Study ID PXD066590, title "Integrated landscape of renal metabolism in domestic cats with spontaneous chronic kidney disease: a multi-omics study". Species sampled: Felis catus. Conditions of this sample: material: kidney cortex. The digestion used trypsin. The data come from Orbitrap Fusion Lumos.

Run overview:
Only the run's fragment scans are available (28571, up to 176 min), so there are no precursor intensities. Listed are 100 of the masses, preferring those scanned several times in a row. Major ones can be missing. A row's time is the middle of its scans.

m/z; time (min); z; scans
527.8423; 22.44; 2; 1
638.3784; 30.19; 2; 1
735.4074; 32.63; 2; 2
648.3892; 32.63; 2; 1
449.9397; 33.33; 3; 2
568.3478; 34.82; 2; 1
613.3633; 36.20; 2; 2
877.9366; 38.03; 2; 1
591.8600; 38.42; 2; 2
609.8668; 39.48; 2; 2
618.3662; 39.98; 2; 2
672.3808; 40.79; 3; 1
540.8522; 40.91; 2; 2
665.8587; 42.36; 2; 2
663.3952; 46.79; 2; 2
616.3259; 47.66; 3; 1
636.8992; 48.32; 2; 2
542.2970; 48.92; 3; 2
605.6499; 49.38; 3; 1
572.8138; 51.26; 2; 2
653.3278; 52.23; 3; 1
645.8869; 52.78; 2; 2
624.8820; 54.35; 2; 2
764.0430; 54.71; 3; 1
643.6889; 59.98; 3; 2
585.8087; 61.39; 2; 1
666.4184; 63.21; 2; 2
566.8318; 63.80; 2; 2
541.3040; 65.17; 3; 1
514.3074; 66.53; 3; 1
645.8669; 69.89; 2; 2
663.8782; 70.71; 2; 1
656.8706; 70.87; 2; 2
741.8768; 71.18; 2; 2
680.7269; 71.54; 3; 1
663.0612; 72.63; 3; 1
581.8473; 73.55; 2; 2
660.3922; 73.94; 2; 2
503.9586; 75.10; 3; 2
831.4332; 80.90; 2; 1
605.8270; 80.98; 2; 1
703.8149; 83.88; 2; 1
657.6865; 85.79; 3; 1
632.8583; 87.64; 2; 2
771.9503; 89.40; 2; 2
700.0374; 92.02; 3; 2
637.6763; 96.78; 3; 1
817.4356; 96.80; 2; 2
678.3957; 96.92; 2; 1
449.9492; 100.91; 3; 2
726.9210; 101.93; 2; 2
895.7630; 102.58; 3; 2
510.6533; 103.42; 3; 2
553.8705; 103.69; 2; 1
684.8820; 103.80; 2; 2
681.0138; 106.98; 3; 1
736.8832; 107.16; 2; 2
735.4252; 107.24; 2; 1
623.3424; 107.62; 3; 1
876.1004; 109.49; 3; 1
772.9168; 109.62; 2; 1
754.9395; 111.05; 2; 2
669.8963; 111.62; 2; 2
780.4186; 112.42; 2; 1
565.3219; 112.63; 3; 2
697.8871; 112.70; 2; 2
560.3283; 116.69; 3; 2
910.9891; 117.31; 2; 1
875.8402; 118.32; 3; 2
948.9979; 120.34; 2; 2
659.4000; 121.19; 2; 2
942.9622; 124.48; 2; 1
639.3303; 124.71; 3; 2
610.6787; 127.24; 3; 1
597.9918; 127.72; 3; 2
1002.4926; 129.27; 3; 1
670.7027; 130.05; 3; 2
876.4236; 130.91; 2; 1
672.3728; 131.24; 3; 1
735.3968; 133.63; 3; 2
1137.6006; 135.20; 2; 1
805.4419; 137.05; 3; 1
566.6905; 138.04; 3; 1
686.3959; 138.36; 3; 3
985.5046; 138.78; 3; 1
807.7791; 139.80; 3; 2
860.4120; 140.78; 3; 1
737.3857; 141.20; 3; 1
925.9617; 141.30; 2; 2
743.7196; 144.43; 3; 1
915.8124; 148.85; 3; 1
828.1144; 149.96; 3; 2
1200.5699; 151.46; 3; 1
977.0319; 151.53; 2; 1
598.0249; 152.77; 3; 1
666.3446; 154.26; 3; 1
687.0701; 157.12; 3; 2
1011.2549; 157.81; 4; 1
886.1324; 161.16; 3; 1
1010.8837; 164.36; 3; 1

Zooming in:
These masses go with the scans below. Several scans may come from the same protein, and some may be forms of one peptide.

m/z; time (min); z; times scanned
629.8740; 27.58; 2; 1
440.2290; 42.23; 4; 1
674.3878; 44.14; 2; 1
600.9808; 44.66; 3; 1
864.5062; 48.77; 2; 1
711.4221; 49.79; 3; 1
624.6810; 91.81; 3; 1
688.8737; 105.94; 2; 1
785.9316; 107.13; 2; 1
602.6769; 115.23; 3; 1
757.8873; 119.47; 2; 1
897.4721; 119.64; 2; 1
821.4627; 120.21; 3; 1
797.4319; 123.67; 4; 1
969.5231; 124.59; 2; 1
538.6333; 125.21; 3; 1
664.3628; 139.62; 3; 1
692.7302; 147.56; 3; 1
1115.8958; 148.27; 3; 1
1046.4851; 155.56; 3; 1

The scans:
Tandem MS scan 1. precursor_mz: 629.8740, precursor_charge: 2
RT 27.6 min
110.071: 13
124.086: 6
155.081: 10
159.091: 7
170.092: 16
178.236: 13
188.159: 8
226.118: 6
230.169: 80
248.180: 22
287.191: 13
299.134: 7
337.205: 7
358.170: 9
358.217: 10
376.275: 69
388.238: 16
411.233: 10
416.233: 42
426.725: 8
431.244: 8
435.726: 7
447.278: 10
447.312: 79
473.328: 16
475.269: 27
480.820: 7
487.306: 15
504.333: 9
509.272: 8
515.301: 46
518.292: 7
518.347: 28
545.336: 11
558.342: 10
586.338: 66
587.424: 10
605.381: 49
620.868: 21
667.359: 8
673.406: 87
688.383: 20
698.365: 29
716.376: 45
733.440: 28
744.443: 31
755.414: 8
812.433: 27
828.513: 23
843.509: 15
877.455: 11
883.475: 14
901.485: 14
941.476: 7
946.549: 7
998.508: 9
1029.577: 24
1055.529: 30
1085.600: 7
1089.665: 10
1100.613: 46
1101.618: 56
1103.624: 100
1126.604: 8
Peak assignments:
230.169 → whole tag
287.191 → b1
337.205 → y4++
376.275 → y1
388.238 → a2
416.233 → b2
447.312 → y2
487.306 → a3
515.301 → b3
558.342 → y3-H2O
586.338 → b4
620.868 → precursor-H2O++
673.406 → y4
744.443 → y5
812.433 → b6
843.509 → y6
883.475 → b7
Proposed peptide: (tmt)-GEVAPEAK(tmt), probability 99%
Protein: Galectin (LGALS1, A0ABI8A288)

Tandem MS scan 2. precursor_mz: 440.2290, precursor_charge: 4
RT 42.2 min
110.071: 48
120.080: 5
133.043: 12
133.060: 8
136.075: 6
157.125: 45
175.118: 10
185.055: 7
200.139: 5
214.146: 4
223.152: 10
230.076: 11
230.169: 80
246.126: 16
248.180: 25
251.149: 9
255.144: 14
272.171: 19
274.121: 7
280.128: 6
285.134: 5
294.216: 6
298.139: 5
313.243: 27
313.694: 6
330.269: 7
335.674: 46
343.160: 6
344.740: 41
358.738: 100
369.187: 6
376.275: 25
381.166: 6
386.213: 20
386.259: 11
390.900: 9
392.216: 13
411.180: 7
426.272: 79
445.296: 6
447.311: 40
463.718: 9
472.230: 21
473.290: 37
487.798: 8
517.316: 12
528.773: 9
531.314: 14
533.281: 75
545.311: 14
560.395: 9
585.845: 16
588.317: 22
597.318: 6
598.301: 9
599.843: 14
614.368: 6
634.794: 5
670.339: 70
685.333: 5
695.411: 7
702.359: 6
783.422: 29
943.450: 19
Peak assignments:
110.071 → immonium H
120.080 → immonium F
133.043 → immonium C(cam)
175.118 → y1
230.169 → whole tag
255.144 → y2-NH3
272.171 → y2
335.674 → y5++
343.160 → internal-DNL
369.187 → y3-NH3
386.213 → y3
392.216 → y6++
411.180 → internal-C(cam)LH
445.296 → a2
463.718 → y7-NH3++
472.230 → y7++
473.290 → b2
528.773 → y8++
533.281 → y4
588.317 → b3
634.794 → y10-NH3++
670.339 → y5
685.333 → b4-NH3
702.359 → b4
783.422 → y6
943.450 → y7
Proposed peptide: DK(tmt)DNLC(cam)LHFNPR, probability 99%
Protein: Galectin (LGALS1, A0ABI8A288)

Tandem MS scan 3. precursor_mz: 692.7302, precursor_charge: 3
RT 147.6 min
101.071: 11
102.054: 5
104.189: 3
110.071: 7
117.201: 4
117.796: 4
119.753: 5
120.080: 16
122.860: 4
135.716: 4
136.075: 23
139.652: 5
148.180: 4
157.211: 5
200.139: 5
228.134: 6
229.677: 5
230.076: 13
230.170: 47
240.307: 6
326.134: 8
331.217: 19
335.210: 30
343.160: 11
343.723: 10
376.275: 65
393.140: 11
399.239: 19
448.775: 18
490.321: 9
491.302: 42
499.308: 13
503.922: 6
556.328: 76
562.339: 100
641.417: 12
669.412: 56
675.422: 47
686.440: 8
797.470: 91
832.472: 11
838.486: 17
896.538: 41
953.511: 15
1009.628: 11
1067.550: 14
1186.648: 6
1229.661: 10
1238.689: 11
Peak assignments:
101.071 → immonium Q
136.075 → immonium Y
200.139 → internal-QV-CO
228.134 → internal-QV
230.076 → internal-ND
230.170 → whole tag
331.217 → b1
343.160 → internal-LND
376.275 → y1
393.140 → internal-NDY
491.302 → y2
499.308 → b3
556.328 → b4
562.339 → y3
641.417 → a5
669.412 → b5
675.422 → y4
797.470 → b6
838.486 → y5
896.538 → b7
953.511 → y6
1009.628 → b8
1067.550 → y7
1238.689 → b10
Proposed peptide: (tmt)-TPAGLQVLNDYLADK(tmt), probability 99%
Protein: Elongation factor 1-beta (EEF1B2, A0ABI7ZC41)

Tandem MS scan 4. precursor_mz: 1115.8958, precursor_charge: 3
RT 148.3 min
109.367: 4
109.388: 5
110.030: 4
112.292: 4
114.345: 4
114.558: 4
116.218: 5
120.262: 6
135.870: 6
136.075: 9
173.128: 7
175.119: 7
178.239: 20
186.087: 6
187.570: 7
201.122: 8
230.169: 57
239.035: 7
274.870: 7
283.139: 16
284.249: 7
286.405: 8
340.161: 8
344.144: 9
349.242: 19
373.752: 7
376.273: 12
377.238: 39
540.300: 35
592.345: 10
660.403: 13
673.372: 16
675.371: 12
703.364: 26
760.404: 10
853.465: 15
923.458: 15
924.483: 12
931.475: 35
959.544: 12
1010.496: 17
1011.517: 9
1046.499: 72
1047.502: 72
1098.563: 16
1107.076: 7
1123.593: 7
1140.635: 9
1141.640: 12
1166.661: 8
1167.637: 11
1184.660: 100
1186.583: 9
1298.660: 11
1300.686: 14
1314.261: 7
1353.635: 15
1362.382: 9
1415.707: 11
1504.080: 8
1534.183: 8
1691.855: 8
Peak assignments:
136.075 → immonium Y
230.169 → whole tag
283.139 → internal-PGQ
340.161 → internal-GPGQ
344.144 → internal-LDD
376.273 → y1
592.345 → y3
673.372 → b4
760.404 → b5
853.465 → y5
923.458 → b6
924.483 → y6
931.475 → y16-H2O++
1010.496 → b7
1011.517 → y7
1098.563 → y8
1123.593 → b8
1298.660 → y10
1353.635 → b10
Proposed peptide: (tmt)-ISENSYSLDDLEIGPGQLSSSAFNSEK(tmt), probability 99%
Protein: LIM zinc-binding domain-containing protein (LIMA1, A0ABI8ABU0)
Probable second peptide in the scan: (tmt)-FYYIDDPQGLEVTITAR/2 at m/z 1115.58, with y1 175.119, b2 540.300, y6 660.403, b3 703.364, y9 959.544, b6 1046.499, y11 1184.660

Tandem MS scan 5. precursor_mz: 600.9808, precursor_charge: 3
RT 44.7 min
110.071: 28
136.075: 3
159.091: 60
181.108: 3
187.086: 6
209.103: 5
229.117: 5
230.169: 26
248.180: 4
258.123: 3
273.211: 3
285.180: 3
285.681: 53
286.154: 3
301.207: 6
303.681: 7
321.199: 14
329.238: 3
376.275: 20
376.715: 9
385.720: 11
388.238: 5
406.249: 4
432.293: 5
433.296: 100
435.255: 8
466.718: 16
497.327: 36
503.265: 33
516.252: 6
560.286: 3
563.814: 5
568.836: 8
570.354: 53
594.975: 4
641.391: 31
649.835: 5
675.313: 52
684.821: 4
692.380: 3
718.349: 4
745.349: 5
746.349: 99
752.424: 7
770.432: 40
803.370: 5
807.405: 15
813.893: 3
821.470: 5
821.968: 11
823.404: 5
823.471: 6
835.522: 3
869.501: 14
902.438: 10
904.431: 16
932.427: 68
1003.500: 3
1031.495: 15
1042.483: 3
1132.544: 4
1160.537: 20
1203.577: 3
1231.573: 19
Peak assignments:
110.071 → immonium H
159.091 → immonium W
181.108 → internal-AH-CO
209.103 → internal-AH
229.117 → internal-VE
230.169 → whole tag
258.123 → internal-AW
273.211 → a1
285.681 → y3++
286.154 → internal-WV
301.207 → b1
321.199 → y4++
376.275 → y1
376.715 → y5-H2O++
385.720 → y5++
388.238 → b2
433.296 → y2
435.255 → y6++
503.265 → b3
560.286 → b4
563.814 → y8++
570.354 → y3
594.975 → precursor-H2O+++
641.391 → y4
649.835 → y10++
675.313 → b5
684.821 → b11++
718.349 → a6
746.349 → b6
752.424 → y5-H2O
770.432 → y5
869.501 → y6
904.431 → a7
932.427 → b7
1003.500 → a8
1031.495 → b8
1132.544 → a9
1160.537 → b9
1203.577 → a10
1231.573 → b10
Proposed peptide: (tmt)-ASN(deam)GDAWVEAHGK(tmt), probability 99%
Protein: Stress-70 protein, mitochondrial (HSPA9, A0ABI7Z9Y6)

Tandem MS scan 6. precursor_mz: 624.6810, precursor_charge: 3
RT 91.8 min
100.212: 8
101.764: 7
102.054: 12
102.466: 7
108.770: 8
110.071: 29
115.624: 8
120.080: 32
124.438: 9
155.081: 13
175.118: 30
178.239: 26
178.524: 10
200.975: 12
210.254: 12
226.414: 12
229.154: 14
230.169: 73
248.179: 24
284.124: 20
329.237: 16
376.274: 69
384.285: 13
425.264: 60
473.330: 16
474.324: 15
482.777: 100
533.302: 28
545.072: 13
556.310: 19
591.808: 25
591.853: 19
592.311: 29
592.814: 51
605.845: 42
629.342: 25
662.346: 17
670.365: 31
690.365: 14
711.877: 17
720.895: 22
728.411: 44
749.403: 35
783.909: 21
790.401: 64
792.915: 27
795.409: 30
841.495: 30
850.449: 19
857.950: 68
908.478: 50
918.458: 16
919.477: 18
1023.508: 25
Peak assignments:
102.054 → immonium E
120.080 → immonium F
175.118 → y1
230.169 → whole tag
425.264 → b3++
482.777 → b4++
533.302 → y5
556.310 → b5++
605.845 → b6++
662.346 → y6
670.365 → b7++
720.895 → b8++
749.403 → b9++
783.909 → b10-H2O++
792.915 → b10++
908.478 → y8
1023.508 → y9
Proposed peptide: (tmt)-K(tmt)FDDFVETGSIR, probability 99%
Protein: Scavenger receptor class B member 2 (SCARB2, A0ABI7YPN9)

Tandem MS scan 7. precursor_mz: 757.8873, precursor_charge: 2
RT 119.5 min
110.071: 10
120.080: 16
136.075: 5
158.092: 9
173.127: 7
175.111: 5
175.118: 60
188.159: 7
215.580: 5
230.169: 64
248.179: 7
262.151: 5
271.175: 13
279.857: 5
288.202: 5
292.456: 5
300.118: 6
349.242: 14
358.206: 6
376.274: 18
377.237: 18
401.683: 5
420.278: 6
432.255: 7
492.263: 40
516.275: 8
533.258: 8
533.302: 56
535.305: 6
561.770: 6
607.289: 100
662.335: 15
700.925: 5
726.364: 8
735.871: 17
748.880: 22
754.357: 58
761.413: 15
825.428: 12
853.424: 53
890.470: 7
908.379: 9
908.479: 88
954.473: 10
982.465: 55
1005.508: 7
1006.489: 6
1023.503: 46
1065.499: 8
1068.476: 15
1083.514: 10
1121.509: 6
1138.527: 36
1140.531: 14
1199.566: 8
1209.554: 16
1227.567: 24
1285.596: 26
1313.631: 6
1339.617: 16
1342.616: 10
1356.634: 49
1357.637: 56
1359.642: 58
Against scan 6, this peptide measures about 357.26 Da lighter. The peaks in common include that scan's y1, y5, y8 and y9.
Peak assignments:
120.080 → immonium F
158.092 → y1-NH3
175.118 → y1
230.169 → whole tag
271.175 → y2-NH3
288.202 → y2
349.242 → a1
358.206 → y3-NH3
377.237 → b1
432.255 → y4
492.263 → b2
516.275 → y5-NH3
533.302 → y5
607.289 → b3
726.364 → a4
748.880 → precursor-H2O++
754.357 → b4
761.413 → y7
825.428 → a5
853.424 → b5
890.470 → y8-H2O
908.479 → y8
954.473 → a6
982.465 → b6
1023.503 → y9
1065.499 → b7-H2O
1083.514 → b7
1121.509 → y10-NH3
1138.527 → y10
1140.531 → b8
1199.566 → a9
1209.554 → b9-H2O
1227.567 → b9
Proposed peptide: (tmt)-FDDFVETGSIR, probability 99%
Protein: Scavenger receptor class B member 2 (SCARB2, A0ABI7YPN9)

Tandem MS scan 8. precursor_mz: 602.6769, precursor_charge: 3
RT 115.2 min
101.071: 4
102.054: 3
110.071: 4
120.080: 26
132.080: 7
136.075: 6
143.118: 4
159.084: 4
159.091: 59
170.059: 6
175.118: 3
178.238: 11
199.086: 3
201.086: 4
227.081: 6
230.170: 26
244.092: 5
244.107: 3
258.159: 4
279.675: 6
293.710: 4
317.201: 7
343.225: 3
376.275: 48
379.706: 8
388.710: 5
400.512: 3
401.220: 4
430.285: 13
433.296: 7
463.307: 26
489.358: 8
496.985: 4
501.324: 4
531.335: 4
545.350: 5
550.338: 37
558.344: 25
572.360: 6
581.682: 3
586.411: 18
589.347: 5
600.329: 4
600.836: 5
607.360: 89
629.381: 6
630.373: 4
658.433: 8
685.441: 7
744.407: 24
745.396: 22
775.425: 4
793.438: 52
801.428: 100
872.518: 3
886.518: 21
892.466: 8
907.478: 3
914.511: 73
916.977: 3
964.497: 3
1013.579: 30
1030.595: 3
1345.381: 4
Peak assignments:
101.071 → immonium Q
159.091 → immonium W
230.170 → whole tag
244.092 → internal-ADG
244.107 → internal-WG
317.201 → b1
376.275 → y1
388.710 → y5-NH3++
430.285 → b2
463.307 → y2
550.338 → y3
558.344 → b3
589.347 → y4-H2O
607.360 → y4
629.381 → b4
744.407 → b5
775.425 → y5-H2O
793.438 → y5
801.428 → b6
886.518 → a7
914.511 → b7
1013.579 → b8
Proposed peptide: (tmt)-SIQADGLVWGSSK(tmt), probability 99%
Protein: Elongation factor 1-beta (EEF1B2, A0ABI7ZC41)

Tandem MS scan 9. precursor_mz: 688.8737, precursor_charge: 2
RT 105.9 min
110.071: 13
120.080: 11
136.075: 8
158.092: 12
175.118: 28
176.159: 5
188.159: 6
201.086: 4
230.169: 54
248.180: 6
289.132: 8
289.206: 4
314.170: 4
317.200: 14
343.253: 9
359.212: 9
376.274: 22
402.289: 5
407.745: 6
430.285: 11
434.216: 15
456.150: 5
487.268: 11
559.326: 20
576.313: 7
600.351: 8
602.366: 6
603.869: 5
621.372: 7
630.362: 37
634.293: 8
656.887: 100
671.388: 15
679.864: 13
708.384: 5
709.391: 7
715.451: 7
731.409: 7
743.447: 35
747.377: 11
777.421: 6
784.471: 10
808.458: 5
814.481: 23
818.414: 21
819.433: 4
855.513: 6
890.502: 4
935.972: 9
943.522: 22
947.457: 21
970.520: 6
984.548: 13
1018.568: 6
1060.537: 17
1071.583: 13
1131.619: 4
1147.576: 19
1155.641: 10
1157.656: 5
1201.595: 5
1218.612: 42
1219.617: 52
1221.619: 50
Peak assignments:
158.092 → y1-NH3
175.118 → y1
230.169 → whole tag
289.132 → y2-NH3
289.206 → a1
314.170 → internal-LEA
317.200 → b1
402.289 → a2
430.285 → b2
434.216 → y3
559.326 → b3
602.366 → a4
630.362 → b4
634.293 → y5
679.864 → precursor-H2O++
715.451 → a5
743.447 → b5
747.377 → y6
814.481 → b6
818.414 → y7
943.522 → b7
947.457 → y8
1060.537 → y9
1071.583 → b8
Proposed peptide: (tmt)-SLEAIAEQMR, probability 99%
Protein: ATP-dependent 6-phosphofructokinase (PFKP, A0ABI7YTJ9)

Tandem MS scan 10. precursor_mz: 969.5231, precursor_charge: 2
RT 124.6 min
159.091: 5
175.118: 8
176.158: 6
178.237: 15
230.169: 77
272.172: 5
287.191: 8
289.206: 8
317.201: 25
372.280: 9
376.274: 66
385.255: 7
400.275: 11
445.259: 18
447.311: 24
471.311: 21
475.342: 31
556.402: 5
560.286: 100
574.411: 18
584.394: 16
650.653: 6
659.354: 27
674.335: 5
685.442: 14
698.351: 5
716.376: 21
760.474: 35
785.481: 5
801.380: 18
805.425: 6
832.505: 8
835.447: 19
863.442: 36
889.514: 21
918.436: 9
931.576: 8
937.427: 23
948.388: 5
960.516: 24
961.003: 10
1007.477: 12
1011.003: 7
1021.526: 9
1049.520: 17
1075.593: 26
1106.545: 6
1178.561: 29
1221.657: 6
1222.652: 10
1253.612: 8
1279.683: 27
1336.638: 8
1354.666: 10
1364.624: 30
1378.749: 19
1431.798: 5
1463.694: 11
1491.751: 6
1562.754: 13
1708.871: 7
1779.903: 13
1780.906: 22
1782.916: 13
Peak assignments:
159.091 → immonium W
230.169 → whole tag
289.206 → a1
317.201 → b1
376.274 → y1
445.259 → b2
475.342 → y2
556.402 → y3-H2O
560.286 → b3
574.411 → y3
659.354 → b4
685.442 → y4-H2O
716.376 → b5
760.474 → y5
835.447 → a6
863.442 → b6
889.514 → y6
960.516 → precursor-H2O++
961.003 → precursor-NH3++
1021.526 → a7
1049.520 → b7
1075.593 → y7
1178.561 → b8
1222.652 → y8
1279.683 → y9
1336.638 → a10
1364.624 → b10
1378.749 → y10
1463.694 → b11
1562.754 → b12
Proposed peptide: (tmt)-SQDVGFWEGEVVK(tmt), probability 99%
Protein: LIM zinc-binding domain-containing protein (LIMA1, A0ABI8ABU0)

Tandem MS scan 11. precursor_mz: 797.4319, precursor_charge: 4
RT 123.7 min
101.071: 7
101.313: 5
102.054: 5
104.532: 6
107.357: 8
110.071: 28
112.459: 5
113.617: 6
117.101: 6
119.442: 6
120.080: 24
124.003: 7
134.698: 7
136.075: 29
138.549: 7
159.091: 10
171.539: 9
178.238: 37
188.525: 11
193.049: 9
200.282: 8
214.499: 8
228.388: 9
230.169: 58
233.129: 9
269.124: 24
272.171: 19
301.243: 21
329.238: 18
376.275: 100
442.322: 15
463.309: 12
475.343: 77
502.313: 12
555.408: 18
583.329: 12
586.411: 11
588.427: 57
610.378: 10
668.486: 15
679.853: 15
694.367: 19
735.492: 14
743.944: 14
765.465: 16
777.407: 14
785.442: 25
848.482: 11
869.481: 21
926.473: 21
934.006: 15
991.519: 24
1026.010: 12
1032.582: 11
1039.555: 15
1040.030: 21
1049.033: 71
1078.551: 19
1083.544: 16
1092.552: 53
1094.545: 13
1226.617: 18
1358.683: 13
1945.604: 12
Peak assignments:
102.054 → immonium E
120.080 → immonium F
230.169 → whole tag
269.124 → internal-PGN
301.243 → a1
329.238 → b1
376.275 → y1
475.343 → y2
502.313 → y7++
588.427 → y3
735.492 → y4
785.442 → b13++
869.481 → b15++
934.006 → b16++
991.519 → b17++
1040.030 → b18-H2O++
1049.033 → b18++
1083.544 → b19-H2O++
1092.552 → b19++
1226.617 → b22++
Proposed peptide: (tmt)-VSATENSLAIRPTPAEDDSPGNFLVK(tmt), probability 90%
Protein: a variant or close relative of LIM zinc-binding domain-containing protein (LIMA1, A0ABI8ABU0)
Probable second peptide in the scan: (tmt)-VLLLSQDYGK(tmt)/2 at m/z 797.48, with b2 442.322, b3 555.408, b4 668.486, y6 926.473, y7 1039.555

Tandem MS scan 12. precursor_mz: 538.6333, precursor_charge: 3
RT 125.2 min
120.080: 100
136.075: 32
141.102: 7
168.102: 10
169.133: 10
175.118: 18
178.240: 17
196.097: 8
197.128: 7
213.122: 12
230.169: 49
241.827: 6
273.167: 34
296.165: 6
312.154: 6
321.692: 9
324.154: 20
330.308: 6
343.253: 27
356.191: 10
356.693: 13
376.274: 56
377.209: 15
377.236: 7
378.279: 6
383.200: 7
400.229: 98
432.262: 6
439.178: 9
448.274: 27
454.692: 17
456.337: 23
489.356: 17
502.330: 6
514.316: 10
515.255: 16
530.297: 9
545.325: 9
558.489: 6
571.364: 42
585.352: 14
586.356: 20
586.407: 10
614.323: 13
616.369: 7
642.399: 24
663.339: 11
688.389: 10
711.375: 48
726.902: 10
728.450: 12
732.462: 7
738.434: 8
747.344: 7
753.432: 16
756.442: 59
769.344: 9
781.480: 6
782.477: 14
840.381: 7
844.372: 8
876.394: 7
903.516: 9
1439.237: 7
Peak assignments:
120.080 → immonium F
169.133 → internal-PV-CO
175.118 → y1
197.128 → internal-PV
230.169 → whole tag
312.154 → internal-PVD
343.253 → b1
356.191 → y6++
383.200 → y3-NH3
400.229 → y3
456.337 → b2
515.255 → y4
571.364 → b3
614.323 → y5
642.399 → b4
711.375 → y6
728.450 → a5
738.434 → b5-H2O
756.442 → b5
903.516 → b6
Proposed peptide: (tmt)-LIN(deam)ANFPVDPQR, probability 99%
Protein: S-formylglutathione hydrolase (ESD, A0ABI7ZFB1)

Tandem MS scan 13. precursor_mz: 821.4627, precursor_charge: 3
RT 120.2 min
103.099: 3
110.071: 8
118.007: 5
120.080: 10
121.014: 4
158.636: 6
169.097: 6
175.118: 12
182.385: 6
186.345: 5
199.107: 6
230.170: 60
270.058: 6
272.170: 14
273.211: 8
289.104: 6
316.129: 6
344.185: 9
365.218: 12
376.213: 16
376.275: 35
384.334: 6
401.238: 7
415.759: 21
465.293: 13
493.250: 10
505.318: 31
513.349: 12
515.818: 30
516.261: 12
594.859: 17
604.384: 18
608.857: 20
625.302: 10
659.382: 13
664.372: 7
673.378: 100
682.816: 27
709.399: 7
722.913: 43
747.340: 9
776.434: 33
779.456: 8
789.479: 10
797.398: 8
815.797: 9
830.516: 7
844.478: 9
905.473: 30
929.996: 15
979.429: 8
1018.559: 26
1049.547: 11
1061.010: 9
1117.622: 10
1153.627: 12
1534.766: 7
Peak assignments:
230.170 → whole tag
316.129 → internal-WE
376.275 → y1
415.759 → b3++
465.293 → b4++
505.318 → y2
515.818 → b5++
604.384 → y3
608.857 → b6++
664.372 → b7-H2O++
673.378 → b7++
722.913 → b8++
776.434 → y5
779.456 → b9++
830.516 → b3
905.473 → y6
929.996 → b12++
1018.559 → y7
1117.622 → y8
Proposed peptide: (tmt)-NK(tmt)EVTWEVLEGDVEK(tmt), probability 99%
Protein: Small RNA binding exonuclease protection factor La (SSB, A0ABI7ZJN1)

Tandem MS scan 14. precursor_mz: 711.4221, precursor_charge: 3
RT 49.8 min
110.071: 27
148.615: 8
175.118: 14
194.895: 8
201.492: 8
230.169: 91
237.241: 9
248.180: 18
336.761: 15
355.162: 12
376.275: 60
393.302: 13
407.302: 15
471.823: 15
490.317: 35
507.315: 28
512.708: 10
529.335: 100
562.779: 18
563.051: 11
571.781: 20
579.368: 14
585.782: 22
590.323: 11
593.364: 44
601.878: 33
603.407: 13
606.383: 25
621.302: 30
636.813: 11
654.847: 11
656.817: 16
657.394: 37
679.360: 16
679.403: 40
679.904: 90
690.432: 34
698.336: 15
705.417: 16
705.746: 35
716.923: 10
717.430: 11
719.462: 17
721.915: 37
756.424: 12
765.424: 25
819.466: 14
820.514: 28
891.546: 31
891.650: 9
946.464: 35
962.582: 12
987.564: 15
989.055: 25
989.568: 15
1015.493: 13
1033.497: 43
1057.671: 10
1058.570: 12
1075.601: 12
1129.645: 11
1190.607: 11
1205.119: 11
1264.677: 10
Peak assignments:
230.169 → whole tag
376.275 → y1
407.302 → b3++
471.823 → b4++
490.317 → y2
529.335 → b5++
593.364 → b6++
603.407 → y3
657.394 → b7++
690.432 → y4
705.417 → precursor-H2O+++
705.746 → precursor-NH3+++
721.915 → b8++
756.424 → b9-H2O++
765.424 → b9++
1057.671 → b5
1058.570 → y7-NH3
1075.601 → y7
Proposed peptide: (tmt)-K(tmt)IIEDQQESLNK(tmt), probability 99%
Protein: Small RNA binding exonuclease protection factor La (SSB, A0ABI7ZJN1)

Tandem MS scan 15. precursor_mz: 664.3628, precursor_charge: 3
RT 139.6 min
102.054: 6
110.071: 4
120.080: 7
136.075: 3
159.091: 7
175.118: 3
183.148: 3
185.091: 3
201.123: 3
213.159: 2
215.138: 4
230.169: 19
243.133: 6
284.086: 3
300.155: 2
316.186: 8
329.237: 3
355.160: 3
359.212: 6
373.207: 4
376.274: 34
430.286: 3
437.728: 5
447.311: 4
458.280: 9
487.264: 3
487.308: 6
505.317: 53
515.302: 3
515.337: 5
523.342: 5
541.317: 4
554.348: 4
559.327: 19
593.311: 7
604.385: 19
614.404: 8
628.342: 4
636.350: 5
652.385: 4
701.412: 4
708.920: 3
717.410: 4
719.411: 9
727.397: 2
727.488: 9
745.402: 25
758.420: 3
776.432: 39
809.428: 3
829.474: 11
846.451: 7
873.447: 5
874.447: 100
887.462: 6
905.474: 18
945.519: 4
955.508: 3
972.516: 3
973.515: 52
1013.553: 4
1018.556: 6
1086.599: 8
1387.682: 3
Compared with scan 13, this peptide measures about 471.30 Da lighter. Recurring here: scan 13's y1, y2, y3, y5, y6 and y7. Shifted by that mass: scan 13's b3 to 359.212 (b1 here).
Peak assignments:
102.054 → immonium E
159.091 → immonium W
201.123 → internal-VT
213.159 → internal-VL
215.138 → internal-LE-CO
230.169 → whole tag
243.133 → internal-LE
300.155 → internal-LEG
359.212 → b1
376.274 → y1
430.286 → a2
458.280 → b2
487.308 → y2-H2O
505.317 → y2
541.317 → b3-H2O
559.327 → b3
604.385 → y3
717.410 → a4
719.411 → y4
727.397 → b4-H2O
745.402 → b4
758.420 → y5-H2O
776.432 → y5
846.451 → a5
874.447 → b5
887.462 → y6-H2O
905.474 → y6
945.519 → a6
955.508 → b6-H2O
973.515 → b6
1018.556 → y7
1086.599 → b7
1387.682 → b10
Proposed peptide: (tmt)-EVTWEVLEGDVEK(tmt), probability 99%
Protein: Small RNA binding exonuclease protection factor La (SSB, A0ABI7ZJN1)

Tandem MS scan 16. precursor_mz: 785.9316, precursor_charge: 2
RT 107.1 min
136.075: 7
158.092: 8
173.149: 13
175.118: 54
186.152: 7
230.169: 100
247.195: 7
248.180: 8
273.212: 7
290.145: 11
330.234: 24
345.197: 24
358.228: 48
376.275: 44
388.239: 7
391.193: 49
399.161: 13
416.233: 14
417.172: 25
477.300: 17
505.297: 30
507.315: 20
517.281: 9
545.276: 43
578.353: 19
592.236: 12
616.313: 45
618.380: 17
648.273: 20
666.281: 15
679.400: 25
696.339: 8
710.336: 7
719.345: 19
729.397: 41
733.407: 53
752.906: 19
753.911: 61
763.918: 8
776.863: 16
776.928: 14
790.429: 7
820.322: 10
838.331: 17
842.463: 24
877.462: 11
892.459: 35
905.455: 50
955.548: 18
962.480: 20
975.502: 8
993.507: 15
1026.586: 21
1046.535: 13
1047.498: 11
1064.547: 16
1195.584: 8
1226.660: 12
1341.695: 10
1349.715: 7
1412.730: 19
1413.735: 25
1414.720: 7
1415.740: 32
Peak assignments:
136.075 → immonium Y
230.169 → whole tag
345.197 → b1
376.275 → y1
388.239 → a2
416.233 → b2
507.315 → y2
517.281 → a3
545.276 → b3
578.353 → y3
616.313 → b4
679.400 → y4
729.397 → b5
776.928 → precursor-H2O++
842.463 → y5
892.459 → b6
955.548 → y6
975.502 → b7-H2O
993.507 → b7
1026.586 → y7
1046.535 → b8-H2O
1064.547 → b8
1195.584 → b9
1226.660 → y9
Proposed peptide: (tmt)-DAEALYTAMK(tmt), probability 99%
Protein: Annexin (ANXA6, A0ABI7Y8N5)

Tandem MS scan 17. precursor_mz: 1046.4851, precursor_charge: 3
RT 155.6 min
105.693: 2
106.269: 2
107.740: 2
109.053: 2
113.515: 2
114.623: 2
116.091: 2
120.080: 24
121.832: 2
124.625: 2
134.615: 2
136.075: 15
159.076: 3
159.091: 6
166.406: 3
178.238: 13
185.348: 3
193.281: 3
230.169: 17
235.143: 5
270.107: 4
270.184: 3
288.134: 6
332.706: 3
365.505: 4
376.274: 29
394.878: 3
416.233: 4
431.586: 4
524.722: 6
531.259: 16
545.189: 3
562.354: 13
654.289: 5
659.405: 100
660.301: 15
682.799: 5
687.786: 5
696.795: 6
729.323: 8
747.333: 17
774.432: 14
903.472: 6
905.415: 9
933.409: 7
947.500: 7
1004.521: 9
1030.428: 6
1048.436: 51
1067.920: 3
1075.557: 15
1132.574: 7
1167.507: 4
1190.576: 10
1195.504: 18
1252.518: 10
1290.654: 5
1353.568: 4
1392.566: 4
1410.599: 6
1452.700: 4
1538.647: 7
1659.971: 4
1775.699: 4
Peak assignments:
120.080 → immonium F
136.075 → immonium Y
159.076 → internal-GT
159.091 → immonium W
230.169 → whole tag
376.274 → y1
416.233 → b2
531.259 → b3
562.354 → y2
659.405 → y3
660.301 → b4
729.323 → b5-H2O
747.333 → b5
774.432 → y4
903.472 → y5
905.415 → a6
933.409 → b6
1004.521 → y6
1030.428 → b7-H2O
1048.436 → b7
1075.557 → y7
1167.507 → a8
1190.576 → y8
1195.504 → b8
1252.518 → b9
1353.568 → b10
1410.599 → b11
1538.647 → b13
Proposed peptide: (tmt)-GEDESWDFGTGAGFYVDATEDPWK(tmt), probability 99%
Protein: S-formylglutathione hydrolase (ESD, A0ABI7ZFB1)

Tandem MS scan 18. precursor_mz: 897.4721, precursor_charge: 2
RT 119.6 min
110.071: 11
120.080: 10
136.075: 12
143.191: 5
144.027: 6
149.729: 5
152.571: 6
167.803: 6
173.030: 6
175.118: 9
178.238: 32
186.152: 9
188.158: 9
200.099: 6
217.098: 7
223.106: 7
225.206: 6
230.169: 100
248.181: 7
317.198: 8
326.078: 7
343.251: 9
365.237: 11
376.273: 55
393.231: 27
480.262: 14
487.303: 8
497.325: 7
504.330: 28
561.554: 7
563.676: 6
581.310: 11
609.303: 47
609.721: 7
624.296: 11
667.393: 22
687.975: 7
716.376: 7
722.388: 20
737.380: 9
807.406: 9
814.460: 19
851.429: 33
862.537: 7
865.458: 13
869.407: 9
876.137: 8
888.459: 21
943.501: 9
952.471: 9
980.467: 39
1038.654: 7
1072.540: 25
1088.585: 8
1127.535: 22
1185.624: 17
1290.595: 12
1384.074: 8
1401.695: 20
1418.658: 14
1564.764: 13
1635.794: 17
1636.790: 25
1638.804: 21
Peak assignments:
120.080 → immonium F
136.075 → immonium Y
230.169 → whole tag
365.237 → a1
376.273 → y1
393.231 → b1
480.262 → b2
487.303 → y2-NH3
504.330 → y2
581.310 → a3
609.303 → b3
667.393 → y3
722.388 → b4
814.460 → y4
851.429 → b5
888.459 → precursor-H2O++
943.501 → y5
952.471 → a6
980.467 → b6
1072.540 → y6
1127.535 → b7
1185.624 → y7
1290.595 → b8
1401.695 → y9
1418.658 → b9
Proposed peptide: (tmt)-YSEIEEFYQK(tmt), probability 99%
Protein: PX domain-containing protein (HS1BP3, A0ABI7X2Y6)

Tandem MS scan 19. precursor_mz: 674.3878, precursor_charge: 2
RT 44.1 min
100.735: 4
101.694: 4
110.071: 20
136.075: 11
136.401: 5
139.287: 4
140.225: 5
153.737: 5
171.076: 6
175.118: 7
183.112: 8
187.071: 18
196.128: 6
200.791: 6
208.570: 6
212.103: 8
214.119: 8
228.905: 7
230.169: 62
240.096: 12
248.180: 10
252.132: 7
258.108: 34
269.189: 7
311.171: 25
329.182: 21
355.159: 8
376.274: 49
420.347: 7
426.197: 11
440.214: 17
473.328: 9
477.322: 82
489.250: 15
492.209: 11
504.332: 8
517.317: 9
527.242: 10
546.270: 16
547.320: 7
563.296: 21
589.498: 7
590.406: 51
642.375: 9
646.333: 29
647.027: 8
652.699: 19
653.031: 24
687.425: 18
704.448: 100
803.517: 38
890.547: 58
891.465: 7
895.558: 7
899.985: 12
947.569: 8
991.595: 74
Peak assignments: none
Proposed peptide: not identified

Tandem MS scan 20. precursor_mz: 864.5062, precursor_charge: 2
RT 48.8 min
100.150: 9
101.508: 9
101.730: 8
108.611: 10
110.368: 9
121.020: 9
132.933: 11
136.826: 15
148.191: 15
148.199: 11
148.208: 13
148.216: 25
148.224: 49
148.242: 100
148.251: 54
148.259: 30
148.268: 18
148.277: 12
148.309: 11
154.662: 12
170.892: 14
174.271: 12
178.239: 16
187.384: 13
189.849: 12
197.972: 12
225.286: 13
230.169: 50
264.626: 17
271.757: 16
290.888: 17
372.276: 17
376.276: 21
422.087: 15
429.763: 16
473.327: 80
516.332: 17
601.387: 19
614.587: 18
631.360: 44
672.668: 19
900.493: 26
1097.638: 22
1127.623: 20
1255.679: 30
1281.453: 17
Peak assignments:
230.169 → whole tag
376.276 → y1
473.327 → y2
601.387 → y4
631.360 → b5
900.493 → b8
1097.638 → y9
1127.623 → b10
1255.679 → b12
Proposed peptide: (tmt)-SGGLSPATVQGAPK(tmt), probability 90%
Protein: WASH complex subunit 1 (WASHC1, A0ABI7Z118)

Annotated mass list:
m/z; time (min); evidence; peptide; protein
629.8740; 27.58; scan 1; (tmt)-GEVAPEAK(tmt); LGALS1
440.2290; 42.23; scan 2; DK(tmt)DNLC(cam)LHFNPR; LGALS1
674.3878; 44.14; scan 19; unassigned; -
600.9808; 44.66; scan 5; (tmt)-ASN(deam)GDAWVEAHGK(tmt); HSPA9
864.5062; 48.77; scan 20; (tmt)-SGGLSPATVQGAPK(tmt); WASHC1
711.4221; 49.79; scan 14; (tmt)-K(tmt)IIEDQQESLNK(tmt); SSB
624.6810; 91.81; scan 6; (tmt)-K(tmt)FDDFVETGSIR; SCARB2
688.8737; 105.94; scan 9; (tmt)-SLEAIAEQMR; PFKP
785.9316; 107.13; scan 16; (tmt)-DAEALYTAMK(tmt); ANXA6
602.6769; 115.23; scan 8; (tmt)-SIQADGLVWGSSK(tmt); EEF1B2
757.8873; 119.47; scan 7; (tmt)-FDDFVETGSIR; SCARB2
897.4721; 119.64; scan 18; (tmt)-YSEIEEFYQK(tmt); HS1BP3
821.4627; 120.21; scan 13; (tmt)-NK(tmt)EVTWEVLEGDVEK(tmt); SSB
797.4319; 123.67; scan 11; (tmt)-VSATENSLAIRPTPAEDDSPGNFLVK(tmt); a variant or close relative of LIMA1
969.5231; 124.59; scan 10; (tmt)-SQDVGFWEGEVVK(tmt); LIMA1
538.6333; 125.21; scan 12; (tmt)-LIN(deam)ANFPVDPQR; ESD
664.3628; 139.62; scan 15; (tmt)-EVTWEVLEGDVEK(tmt); SSB
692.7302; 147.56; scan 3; (tmt)-TPAGLQVLNDYLADK(tmt); EEF1B2
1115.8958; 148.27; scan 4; (tmt)-ISENSYSLDDLEIGPGQLSSSAFNSEK(tmt); LIMA1
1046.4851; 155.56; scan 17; (tmt)-GEDESWDFGTGAGFYVDATEDPWK(tmt); ESD

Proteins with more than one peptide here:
- Scans 1 and 2: 2 peptides of Galectin (LGALS1, A0ABI8A288). These scans cover residues 45-52 and 61-72 of its 158 residues.
- Scans 3 and 8: 2 peptides of Elongation factor 1-beta (EEF1B2, A0ABI7ZC41). These scans cover residues 8-22 and 164-176 of its 225 residues.
- Scans 4, 10 and 11: 3 peptides of LIM zinc-binding domain-containing protein (LIMA1, A0ABI8ABU0) or of its close relatives.
- Scans 6 and 7: 2 peptides of Scavenger receptor class B member 2 (SCARB2, A0ABI7YPN9). These scans cover residues 391-402 of its 478 residues.
- Scans 12 and 17: 2 peptides of S-formylglutathione hydrolase (ESD, A0ABI7ZFB1). These scans cover residues 92-115 and 131-142 of its 282 residues.
- Scans 13, 14 and 15: 3 peptides of Small RNA binding exonuclease protection factor La (SSB, A0ABI7ZJN1). These scans cover residues 298-312 and 317-328 of its 380 residues.